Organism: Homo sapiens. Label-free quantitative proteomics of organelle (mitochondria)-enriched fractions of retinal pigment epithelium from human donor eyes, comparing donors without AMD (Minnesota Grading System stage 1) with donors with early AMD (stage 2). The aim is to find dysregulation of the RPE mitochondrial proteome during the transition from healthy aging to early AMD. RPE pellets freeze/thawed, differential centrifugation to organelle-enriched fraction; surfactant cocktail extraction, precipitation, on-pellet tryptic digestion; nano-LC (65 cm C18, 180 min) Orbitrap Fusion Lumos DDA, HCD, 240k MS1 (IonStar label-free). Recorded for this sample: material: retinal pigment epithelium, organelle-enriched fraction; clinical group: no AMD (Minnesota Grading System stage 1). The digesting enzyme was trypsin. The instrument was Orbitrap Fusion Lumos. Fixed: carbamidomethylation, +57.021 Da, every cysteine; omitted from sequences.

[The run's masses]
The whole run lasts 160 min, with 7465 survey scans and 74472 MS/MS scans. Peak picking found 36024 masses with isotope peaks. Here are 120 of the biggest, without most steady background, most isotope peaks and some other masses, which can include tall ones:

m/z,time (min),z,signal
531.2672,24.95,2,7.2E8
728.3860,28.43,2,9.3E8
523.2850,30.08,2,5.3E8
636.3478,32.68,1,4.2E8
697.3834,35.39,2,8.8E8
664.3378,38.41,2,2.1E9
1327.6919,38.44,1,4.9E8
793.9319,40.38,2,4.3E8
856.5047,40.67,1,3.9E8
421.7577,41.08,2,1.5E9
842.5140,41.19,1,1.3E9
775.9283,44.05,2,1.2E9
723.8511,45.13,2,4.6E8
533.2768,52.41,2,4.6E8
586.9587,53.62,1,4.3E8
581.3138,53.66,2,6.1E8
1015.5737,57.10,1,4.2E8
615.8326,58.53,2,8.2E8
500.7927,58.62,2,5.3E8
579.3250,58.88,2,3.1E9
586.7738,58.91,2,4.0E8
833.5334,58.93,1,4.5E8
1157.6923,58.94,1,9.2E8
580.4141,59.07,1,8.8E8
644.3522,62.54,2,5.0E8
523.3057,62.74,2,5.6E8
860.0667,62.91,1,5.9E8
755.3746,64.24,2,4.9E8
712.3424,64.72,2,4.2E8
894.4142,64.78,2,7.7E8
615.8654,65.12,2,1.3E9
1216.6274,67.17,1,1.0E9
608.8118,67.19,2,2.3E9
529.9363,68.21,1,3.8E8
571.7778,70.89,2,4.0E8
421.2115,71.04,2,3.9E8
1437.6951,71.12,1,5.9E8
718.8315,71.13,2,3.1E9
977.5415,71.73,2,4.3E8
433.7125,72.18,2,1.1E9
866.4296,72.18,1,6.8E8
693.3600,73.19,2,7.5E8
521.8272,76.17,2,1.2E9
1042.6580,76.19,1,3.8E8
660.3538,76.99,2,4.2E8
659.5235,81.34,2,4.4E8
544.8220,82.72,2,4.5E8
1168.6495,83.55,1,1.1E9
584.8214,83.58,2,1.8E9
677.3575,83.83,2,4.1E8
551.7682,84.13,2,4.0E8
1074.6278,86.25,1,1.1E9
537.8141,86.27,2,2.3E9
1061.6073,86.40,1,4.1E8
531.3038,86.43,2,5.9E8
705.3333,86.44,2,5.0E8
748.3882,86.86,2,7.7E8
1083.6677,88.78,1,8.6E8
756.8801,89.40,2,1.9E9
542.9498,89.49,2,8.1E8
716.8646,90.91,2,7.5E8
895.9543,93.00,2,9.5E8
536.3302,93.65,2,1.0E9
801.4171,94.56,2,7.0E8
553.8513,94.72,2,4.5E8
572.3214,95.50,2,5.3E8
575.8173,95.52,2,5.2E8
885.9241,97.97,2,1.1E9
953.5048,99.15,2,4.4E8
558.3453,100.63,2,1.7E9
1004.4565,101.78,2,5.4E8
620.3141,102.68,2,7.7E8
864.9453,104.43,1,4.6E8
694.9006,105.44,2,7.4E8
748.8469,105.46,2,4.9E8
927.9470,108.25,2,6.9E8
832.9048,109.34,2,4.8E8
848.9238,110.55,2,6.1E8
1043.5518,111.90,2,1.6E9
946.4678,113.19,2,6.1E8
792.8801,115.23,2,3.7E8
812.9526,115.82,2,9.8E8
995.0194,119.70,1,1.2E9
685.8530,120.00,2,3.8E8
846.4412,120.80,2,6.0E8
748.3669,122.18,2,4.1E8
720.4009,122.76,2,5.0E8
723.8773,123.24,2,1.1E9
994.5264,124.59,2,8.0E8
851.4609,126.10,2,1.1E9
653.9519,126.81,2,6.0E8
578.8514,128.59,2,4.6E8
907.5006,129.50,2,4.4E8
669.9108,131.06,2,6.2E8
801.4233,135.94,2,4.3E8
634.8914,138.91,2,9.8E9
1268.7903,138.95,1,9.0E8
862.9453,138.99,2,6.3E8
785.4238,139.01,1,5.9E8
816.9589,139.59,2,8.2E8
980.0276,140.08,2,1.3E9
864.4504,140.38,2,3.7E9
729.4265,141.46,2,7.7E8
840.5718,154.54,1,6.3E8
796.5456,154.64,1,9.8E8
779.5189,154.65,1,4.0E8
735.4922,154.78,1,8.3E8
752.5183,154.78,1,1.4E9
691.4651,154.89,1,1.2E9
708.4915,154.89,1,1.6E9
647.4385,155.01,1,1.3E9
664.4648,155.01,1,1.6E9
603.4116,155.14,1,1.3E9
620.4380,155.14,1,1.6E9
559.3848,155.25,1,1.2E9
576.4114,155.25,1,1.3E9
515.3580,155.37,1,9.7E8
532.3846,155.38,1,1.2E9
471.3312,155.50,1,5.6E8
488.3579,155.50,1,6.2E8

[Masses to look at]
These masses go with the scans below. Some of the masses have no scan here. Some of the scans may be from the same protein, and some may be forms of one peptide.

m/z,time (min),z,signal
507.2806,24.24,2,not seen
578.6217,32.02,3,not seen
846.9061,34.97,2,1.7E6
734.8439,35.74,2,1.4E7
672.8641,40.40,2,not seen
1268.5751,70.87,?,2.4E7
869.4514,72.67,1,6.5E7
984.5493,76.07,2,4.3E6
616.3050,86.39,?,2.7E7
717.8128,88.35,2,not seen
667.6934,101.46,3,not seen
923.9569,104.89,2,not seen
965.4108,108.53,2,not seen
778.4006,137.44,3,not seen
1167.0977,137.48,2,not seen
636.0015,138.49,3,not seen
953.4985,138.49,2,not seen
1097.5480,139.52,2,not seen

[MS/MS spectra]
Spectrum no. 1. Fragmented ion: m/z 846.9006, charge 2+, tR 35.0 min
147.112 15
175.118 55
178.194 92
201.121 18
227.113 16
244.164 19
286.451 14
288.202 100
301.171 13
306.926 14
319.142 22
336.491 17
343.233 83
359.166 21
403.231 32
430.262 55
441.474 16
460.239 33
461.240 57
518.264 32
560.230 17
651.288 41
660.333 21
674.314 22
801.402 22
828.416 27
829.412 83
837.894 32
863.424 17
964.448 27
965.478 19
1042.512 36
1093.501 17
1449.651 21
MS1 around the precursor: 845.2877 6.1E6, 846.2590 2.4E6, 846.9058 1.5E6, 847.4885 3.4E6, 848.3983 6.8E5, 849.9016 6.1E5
Ranked matches:
1) SRDIQEALESCQTR - 90%
Peak annotations:
175.12 → y1
651.29 → y5
964.45 → y8
1449.65 → y12
359.17 → b3
1042.51 → b9
227.11 → b2-NH3
837.89 → p-H2O^2

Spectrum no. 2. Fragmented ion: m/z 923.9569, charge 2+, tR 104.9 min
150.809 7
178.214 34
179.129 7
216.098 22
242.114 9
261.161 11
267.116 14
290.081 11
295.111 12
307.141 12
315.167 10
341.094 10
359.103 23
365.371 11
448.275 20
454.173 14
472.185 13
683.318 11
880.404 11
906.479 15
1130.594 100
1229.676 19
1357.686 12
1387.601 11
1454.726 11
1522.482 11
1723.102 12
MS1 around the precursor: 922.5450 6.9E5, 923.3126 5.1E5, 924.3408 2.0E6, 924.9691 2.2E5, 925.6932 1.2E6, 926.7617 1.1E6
Ranked matches:
1) ECSLQVPEDELVSTLK - 90%
Peak annotations:
448.28 → y4
1130.59 → y10
1229.68 → y11
290.08 → b2
359.10 → b3-H2O
472.19 → b4-H2O

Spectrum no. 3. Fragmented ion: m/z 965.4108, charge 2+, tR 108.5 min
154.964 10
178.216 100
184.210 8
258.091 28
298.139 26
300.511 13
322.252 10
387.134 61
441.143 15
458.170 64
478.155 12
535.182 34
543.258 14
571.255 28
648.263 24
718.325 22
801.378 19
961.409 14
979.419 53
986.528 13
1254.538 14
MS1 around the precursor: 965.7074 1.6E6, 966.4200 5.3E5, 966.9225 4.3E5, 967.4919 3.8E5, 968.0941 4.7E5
Ranked matches:
1) CPEALFQPSFLGMESCG - 90%
Peak annotations:
258.09 → b2
387.13 → b3
458.17 → b4
571.26 → b5
718.33 → b6
543.26 → a5
298.14 → internal PEA

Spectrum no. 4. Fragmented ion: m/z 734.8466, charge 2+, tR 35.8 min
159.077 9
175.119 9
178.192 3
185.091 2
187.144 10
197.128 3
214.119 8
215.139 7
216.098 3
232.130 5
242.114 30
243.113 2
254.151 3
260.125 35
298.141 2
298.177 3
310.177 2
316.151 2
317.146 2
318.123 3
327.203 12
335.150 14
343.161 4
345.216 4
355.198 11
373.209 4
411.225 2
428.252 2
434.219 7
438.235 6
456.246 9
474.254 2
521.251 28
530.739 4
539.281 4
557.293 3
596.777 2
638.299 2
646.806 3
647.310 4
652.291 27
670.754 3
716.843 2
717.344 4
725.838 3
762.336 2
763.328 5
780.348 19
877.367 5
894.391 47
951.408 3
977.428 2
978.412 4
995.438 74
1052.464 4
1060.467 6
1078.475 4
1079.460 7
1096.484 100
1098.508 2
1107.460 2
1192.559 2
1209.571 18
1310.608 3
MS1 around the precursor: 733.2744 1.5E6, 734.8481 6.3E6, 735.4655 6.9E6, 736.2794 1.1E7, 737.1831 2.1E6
Ranked matches:
1) TGTLTTNQMSVCR - 99%
Peak annotations:
175.12 → y1
335.15 → y2
434.22 → y3
521.25 → y4
652.29 → y5
780.35 → y6
894.39 → y7
995.44 → y8
1096.48 → y9
1209.57 → y10
1310.61 → y11
159.08 → b2
260.13 → b3
373.21 → b4
474.25 → b5
318.12 → y2-NH3
762.34 → y6-H2O
763.33 → y6-NH3
877.37 → y7-NH3
977.43 → y8-H2O
978.41 → y8-NH3
1078.48 → y9-H2O
1079.46 → y9-NH3
596.78 → y10-NH3^2
646.81 → y11-H2O^2
242.11 → b3-H2O
355.20 → b4-H2O
456.25 → b5-H2O
557.29 → b6-H2O
232.13 → a3
345.22 → a4
725.84 → p-H2O^2
187.14 → internal TL-CO
197.13 → internal TL-H2O
215.14 → internal TL
216.10 → internal TN
317.15 → internal TTN
647.31 → y11-H2O^2+i

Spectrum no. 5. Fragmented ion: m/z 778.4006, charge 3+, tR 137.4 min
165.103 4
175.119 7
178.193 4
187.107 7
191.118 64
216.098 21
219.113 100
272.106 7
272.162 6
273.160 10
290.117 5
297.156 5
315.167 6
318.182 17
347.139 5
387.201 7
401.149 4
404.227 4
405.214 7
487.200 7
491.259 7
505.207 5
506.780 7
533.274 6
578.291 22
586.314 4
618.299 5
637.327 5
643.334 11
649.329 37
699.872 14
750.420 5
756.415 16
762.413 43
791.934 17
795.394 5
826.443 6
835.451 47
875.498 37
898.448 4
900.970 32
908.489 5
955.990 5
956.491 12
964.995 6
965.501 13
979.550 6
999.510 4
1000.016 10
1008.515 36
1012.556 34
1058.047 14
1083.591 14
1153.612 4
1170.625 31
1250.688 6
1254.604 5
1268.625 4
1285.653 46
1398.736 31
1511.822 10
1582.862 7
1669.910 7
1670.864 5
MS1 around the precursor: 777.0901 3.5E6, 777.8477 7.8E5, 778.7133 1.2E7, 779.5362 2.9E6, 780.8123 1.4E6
Ranked matches:
1) FAVSQMSALLDSAHLLASSTQR - 99%
Peak annotations:
175.12 → y1
404.23 → y3
491.26 → y4
578.29 → y5
649.33 → y6
762.41 → y7
875.50 → y8
1012.56 → y9
506.78 → y9^2
1083.59 → y10
1170.63 → y11
1285.65 → y12
643.33 → y12^2
1398.74 → y13
699.87 → y13^2
1511.82 → y14
756.42 → y14^2
1582.86 → y15
791.93 → y15^2
835.45 → y16^2
900.97 → y17^2
965.00 → y18^2
1008.52 → y19^2
1058.05 → y20^2
219.11 → b2
318.18 → b3
405.21 → b4
533.27 → b5
965.50 → b19^2
1268.63 → y12-NH3
826.44 → y16-H2O^2
955.99 → y18-H2O^2
999.51 → y19-H2O^2
387.20 → b4-H2O
956.49 → b19-H2O^2
191.12 → a2
187.11 → internal VS
216.10 → internal SQ
272.11 → internal MSA-H2O
272.16 → internal SAL
290.12 → internal MSA
297.16 → internal VSQ-H2O
315.17 → internal VSQ
347.14 → internal SQM
1000.02 → y19-H2O^2+i

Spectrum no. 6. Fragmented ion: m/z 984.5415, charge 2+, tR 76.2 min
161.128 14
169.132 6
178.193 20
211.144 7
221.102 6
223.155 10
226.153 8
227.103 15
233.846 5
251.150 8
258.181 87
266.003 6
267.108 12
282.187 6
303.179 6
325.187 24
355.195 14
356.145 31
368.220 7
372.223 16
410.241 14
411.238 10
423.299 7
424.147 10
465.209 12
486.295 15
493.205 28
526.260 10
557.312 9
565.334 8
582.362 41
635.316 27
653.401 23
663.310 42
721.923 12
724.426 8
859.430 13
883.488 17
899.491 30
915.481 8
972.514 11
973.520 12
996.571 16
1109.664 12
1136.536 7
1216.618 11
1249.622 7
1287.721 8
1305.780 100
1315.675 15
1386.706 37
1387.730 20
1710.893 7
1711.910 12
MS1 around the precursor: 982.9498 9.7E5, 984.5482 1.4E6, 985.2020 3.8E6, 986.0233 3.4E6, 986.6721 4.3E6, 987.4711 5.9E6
Ranked matches: no peptide assigned

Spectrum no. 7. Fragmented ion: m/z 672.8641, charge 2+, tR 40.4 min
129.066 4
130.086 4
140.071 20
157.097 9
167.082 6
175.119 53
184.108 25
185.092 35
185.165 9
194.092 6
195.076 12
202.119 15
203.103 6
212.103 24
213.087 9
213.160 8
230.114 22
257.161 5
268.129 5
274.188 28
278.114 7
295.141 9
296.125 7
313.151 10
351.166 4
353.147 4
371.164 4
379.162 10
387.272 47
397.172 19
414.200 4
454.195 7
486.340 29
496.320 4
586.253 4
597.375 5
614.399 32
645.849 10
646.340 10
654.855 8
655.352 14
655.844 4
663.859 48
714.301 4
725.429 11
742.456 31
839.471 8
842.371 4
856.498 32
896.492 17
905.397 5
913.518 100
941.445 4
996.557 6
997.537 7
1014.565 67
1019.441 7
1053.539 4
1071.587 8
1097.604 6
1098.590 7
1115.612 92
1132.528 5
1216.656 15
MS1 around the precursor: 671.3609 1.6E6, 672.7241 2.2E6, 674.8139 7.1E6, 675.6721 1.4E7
Ranked matches:
1) QTTTGNQQVLVR - 99%
Peak annotations:
175.12 → y1
274.19 → y2
387.27 → y3
486.34 → y4
614.40 → y5
742.46 → y6
856.50 → y7
913.52 → y8
1014.57 → y9
1115.61 → y10
1216.66 → y11
230.11 → b2
257.16 → y2-NH3
597.38 → y5-NH3
725.43 → y6-NH3
839.47 → y7-NH3
896.49 → y8-NH3
996.56 → y9-H2O
997.54 → y9-NH3
1097.60 → y10-H2O
1098.59 → y10-NH3
212.10 → b2-H2O
213.09 → b2-NH3
313.15 → b3-H2O
414.20 → b4-H2O
586.25 → b6-NH3
714.30 → b7-NH3
842.37 → b8-NH3
1053.54 → b10-H2O
202.12 → a2
663.86 → p-H2O^2
185.09 → internal TT-H2O
185.17 → internal VL-CO
203.10 → internal TT
213.16 → internal VL

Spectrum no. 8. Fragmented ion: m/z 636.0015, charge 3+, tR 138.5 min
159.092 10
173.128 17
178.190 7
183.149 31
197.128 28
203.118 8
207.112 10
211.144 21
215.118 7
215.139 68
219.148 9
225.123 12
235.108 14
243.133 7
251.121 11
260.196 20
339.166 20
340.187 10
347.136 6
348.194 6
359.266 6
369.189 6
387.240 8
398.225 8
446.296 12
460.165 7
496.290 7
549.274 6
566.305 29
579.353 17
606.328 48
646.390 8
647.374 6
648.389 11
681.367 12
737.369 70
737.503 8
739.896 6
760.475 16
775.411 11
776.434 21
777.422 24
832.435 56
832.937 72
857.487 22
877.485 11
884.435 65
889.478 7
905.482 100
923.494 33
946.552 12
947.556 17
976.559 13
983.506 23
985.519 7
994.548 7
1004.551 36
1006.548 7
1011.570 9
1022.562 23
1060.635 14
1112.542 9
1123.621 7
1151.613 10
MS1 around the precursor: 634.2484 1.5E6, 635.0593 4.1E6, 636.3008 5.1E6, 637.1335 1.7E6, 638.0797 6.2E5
Ranked matches:
1) ELNARPLEVFMCSVLK - 99%
Peak annotations:
260.20 → y2
359.27 → y3
446.30 → y4
606.33 → y5
737.37 → y6
369.19 → y6^2
884.44 → y7
983.51 → y8
1112.54 → y9
739.90 → y12^2
775.41 → y13^2
832.44 → y14^2
243.13 → b2
681.37 → b6
923.49 → b8
1022.56 → b9
225.12 → b2-H2O
339.17 → b3-H2O
566.31 → b5-H2O
776.43 → b7-H2O
777.42 → b7-NH3
905.48 → b8-H2O
1004.55 → b9-H2O
1151.61 → b10-H2O
215.14 → a2
183.15 → internal PL-CO
211.14 → internal PL
340.19 → internal PLE
347.14 → internal CSV
496.29 → internal RPLE
832.94 → y14^2+i

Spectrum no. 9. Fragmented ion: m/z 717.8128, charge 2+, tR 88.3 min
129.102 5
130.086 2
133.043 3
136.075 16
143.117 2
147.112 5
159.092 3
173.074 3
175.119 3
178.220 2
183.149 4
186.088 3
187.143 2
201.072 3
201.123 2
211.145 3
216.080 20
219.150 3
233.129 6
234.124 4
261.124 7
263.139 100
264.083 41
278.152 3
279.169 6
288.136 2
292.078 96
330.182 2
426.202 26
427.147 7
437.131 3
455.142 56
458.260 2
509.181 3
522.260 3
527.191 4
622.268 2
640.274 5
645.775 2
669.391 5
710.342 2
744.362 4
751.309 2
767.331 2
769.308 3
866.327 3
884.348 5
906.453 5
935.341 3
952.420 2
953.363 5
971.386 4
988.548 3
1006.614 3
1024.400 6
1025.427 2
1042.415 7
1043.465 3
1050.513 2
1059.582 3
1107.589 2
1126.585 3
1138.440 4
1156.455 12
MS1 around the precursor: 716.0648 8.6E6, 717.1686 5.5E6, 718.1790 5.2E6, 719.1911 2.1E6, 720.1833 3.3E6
Ranked matches:
1) EEMHLEDSANFI - 90%
Peak annotations:
279.17 → y2
527.19 → b4
640.27 → b5
769.31 → b6
884.35 → b7
971.39 → b8
1042.42 → b9
1156.46 → b10
509.18 → b4-H2O
622.27 → b5-H2O
751.31 → b6-H2O
866.33 → b7-H2O
953.36 → b8-H2O
1024.40 → b9-H2O
1138.44 → b10-H2O

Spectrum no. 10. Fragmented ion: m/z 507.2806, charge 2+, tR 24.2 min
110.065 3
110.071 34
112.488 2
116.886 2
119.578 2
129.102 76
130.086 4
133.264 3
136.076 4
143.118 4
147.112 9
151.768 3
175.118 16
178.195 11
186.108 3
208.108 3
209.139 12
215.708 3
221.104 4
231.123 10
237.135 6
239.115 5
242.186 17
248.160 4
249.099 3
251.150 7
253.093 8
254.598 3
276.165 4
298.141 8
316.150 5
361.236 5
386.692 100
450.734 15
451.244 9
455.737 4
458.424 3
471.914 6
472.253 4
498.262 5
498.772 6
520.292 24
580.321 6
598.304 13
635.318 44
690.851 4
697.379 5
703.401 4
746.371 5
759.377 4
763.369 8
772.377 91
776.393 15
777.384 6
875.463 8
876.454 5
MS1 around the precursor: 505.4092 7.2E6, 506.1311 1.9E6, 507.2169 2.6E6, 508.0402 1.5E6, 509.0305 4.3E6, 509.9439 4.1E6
Ranked matches:
1) LKHDMLTR - 99%
Peak annotations:
175.12 → y1
276.17 → y2
520.29 → y4
635.32 → y5
772.38 → y6
386.69 → y6^2
450.73 → y7^2
242.19 → b2
361.24 → b3-H2O
498.77 → p-NH3^2
253.09 → internal HD
110.07 → Imm-H

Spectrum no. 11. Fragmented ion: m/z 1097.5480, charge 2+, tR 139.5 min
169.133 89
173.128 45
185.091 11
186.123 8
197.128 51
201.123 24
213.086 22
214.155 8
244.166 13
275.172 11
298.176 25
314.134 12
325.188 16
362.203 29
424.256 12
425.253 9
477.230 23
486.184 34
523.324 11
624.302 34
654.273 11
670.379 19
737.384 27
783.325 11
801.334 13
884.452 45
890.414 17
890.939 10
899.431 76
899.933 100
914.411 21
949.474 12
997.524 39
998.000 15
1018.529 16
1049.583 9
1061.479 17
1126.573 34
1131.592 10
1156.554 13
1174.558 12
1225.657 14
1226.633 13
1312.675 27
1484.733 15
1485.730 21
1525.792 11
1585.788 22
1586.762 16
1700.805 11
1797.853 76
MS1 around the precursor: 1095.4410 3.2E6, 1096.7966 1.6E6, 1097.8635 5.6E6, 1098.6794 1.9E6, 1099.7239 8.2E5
Ranked matches:
1) TVPVPDTGDSVELFIFDSAGK - 99%
Peak annotations:
275.17 → y3
362.20 → y4
477.23 → y5
624.30 → y6
737.38 → y7
884.45 → y8
997.52 → y9
1126.57 → y10
1225.66 → y11
1312.68 → y12
1484.73 → y14
1585.79 → y15
1700.81 → y16
1797.85 → y17
899.43 → y17^2
201.12 → b2
298.18 → b3
186.12 → y2-H2O
173.13 → a2
169.13 → internal VP-CO
185.09 → internal PD-CO
197.13 → internal VP
213.09 → internal PD
314.13 → internal PDT
486.18 → internal PDTGD
899.93 → y17^2+i
1485.73 → y14+i

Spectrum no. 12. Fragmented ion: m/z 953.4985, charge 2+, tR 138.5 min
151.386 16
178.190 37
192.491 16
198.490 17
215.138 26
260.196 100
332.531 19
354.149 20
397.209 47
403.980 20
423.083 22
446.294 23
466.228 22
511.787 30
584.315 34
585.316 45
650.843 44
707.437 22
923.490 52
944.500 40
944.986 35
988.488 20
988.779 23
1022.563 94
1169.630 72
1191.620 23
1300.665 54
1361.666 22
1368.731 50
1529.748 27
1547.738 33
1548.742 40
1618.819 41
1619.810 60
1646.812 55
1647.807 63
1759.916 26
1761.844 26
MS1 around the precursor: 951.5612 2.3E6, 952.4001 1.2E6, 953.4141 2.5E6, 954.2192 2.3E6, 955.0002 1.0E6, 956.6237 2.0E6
Same neutral mass as scan 8, at another charge and at about the same time. Shared peaks include that scan's b8, b9, y2 and y4.
Ranked matches:
1) ELNARPLEVFMCSVLK - 99%
Peak annotations:
260.20 → y2
446.29 → y4
584.32 → b5
923.49 → b8
1022.56 → b9
511.79 → b9^2
1169.63 → b10
585.32 → b10^2
1300.67 → b11
650.84 → b11^2
1547.74 → b13
1646.81 → b14
1759.92 → b15
1529.75 → b13-H2O
215.14 → a2
1618.82 → a14
944.50 → p-H2O^2
944.99 → p-NH3^2
1548.74 → b13+i
1619.81 → a14+i
1647.81 → b14+i

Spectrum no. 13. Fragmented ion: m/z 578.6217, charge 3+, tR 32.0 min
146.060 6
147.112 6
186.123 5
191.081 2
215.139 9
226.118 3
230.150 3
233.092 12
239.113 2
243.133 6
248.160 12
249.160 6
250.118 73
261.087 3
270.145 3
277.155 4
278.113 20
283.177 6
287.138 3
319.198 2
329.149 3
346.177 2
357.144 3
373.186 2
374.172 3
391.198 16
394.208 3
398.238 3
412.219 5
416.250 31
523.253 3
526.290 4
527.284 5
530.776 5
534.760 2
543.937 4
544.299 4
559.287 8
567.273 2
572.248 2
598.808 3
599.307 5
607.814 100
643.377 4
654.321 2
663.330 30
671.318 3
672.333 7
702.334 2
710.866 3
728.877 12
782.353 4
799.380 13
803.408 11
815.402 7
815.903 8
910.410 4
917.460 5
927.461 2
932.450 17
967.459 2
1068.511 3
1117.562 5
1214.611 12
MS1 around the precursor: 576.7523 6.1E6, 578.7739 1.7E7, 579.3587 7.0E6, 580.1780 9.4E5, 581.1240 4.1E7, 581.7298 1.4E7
Ranked matches:
1) NYLEPGKECVQPATK - 99%
Peak annotations:
147.11 → y1
248.16 → y2
319.20 → y3
416.25 → y4
643.38 → y6
803.41 → y7
932.45 → y8
530.78 → y9^2
1117.56 → y10
559.29 → y10^2
1214.61 → y11
607.81 → y11^2
672.33 → y12^2
728.88 → y13^2
278.11 → b2
391.20 → b3
230.15 → y2-H2O
398.24 → y4-H2O
527.28 → y5-NH3
598.81 → y11-H2O^2
663.33 → y12-H2O^2
261.09 → b2-NH3
373.19 → b3-H2O
374.17 → b3-NH3
250.12 → a2
186.12 → internal GK
215.14 → internal LE-CO
226.12 → internal QP
243.13 → internal LE
249.16 → internal YL-CO
270.15 → internal PAT
277.16 → internal YL
283.18 → internal PGK
412.22 → internal EPGK
572.25 → internal PGKEC
671.32 → internal PGKECV

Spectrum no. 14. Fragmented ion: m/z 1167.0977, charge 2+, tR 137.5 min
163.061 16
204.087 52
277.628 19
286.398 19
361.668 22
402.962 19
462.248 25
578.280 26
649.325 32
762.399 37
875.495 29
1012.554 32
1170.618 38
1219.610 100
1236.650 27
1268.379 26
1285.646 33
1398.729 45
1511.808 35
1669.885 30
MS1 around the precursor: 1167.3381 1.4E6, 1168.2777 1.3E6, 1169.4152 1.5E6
Same neutral mass as scan 5, at another charge and at about the same time. The peaks in common include scan 5's y6, y7, y8, y9, y11, y12, y13 and y14.
Ranked matches:
1) FAVSQMSALLDSAHLLASSTQR - 90%
Peak annotations:
578.28 → y5
649.33 → y6
762.40 → y7
875.50 → y8
1012.55 → y9
1170.62 → y11
1285.65 → y12
1398.73 → y13
1511.81 → y14
1669.89 → y16

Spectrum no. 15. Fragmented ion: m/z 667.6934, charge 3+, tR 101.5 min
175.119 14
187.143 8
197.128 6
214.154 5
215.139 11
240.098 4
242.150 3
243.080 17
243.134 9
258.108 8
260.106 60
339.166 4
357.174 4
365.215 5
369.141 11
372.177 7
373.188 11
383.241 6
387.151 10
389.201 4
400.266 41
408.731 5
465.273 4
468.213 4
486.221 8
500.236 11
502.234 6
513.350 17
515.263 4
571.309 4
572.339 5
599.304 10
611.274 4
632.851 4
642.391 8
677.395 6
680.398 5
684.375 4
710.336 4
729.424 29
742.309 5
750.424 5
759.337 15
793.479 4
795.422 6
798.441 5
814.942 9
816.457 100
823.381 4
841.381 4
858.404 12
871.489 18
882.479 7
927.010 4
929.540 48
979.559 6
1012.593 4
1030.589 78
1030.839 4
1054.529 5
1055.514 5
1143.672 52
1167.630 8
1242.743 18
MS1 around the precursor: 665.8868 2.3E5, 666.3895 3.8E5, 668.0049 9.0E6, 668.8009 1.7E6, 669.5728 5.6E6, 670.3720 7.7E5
Ranked matches:
1) MQLEEQVLTISSEIPKR - 99%
Peak annotations:
175.12 → y1
400.27 → y3
513.35 → y4
642.39 → y5
729.42 → y6
365.22 → y6^2
816.46 → y7
408.73 → y7^2
929.54 → y8
465.27 → y8^2
1030.59 → y9
1143.67 → y10
572.34 → y10^2
1242.74 → y11
750.42 → y13^2
814.94 → y14^2
871.49 → y15^2
260.11 → b2
373.19 → b3
502.23 → b4
759.34 → b6
858.40 → b7
383.24 → y3-NH3
798.44 → y7-H2O
677.40 → y12-NH3^2
927.01 → y16-NH3^2
243.08 → b2-NH3
742.31 → b6-NH3
841.38 → b7-NH3
1054.53 → b9-H2O
1055.51 → b9-NH3
187.14 → internal LT-CO
197.13 → internal LT-H2O
214.15 → internal QL-CO
215.14 → internal LT
240.10 → internal EQ-H2O
242.15 → internal QL
243.13 → internal LE
258.11 → internal EQ
339.17 → internal EQV-H2O
357.17 → internal EQV
369.14 → internal EEQ-H2O
372.18 → internal LEE
387.15 → internal EEQ
389.20 → internal TISS
486.22 → internal EEQV
500.24 → internal QLEE

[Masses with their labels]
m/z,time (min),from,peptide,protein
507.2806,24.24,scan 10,LKHDMLTR,RINT1
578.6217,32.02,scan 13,NYLEPGKECVQPATK,ATP2A2
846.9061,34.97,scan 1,SRDIQEALESCQTR,TMCC3
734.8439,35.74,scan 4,TGTLTTNQMSVCR,ATP2A2 (or a close relative)
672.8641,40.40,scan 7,QTTTGNQQVLVR,RDH11
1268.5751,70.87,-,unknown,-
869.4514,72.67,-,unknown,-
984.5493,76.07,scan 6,unknown,-
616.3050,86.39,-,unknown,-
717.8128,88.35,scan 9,EEMHLEDSANFI,ATP2A2
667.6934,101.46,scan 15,MQLEEQVLTISSEIPKR,RINT1
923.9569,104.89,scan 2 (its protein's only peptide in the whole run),ECSLQVPEDELVSTLK,UBL4A (rests on one peptide)
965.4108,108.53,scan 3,CPEALFQPSFLGMESCG,ACTG1 (or a close relative)
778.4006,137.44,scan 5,FAVSQMSALLDSAHLLASSTQR,AP3D1
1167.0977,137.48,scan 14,FAVSQMSALLDSAHLLASSTQR,AP3D1
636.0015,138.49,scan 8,ELNARPLEVFMCSVLK,SAR1B
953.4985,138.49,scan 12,ELNARPLEVFMCSVLK,SAR1B
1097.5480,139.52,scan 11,TVPVPDTGDSVELFIFDSAGK,IFT27

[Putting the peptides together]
- Scans 4, 9 and 13: 3 peptides of Sarcoplasmic/endoplasmic reticulum calcium ATPase 2 (ATP2A2, P16615). These scans cover residues 353-365, 573-584 and 989-1003 of its 1042 residues. 1 of the peptides could also come from a close relative.
- Scans 10 and 15: 2 peptides of RAD50-interacting protein 1 (RINT1, Q6NUQ1). These scans cover residues 86-102 and 602-609 of its 792 residues.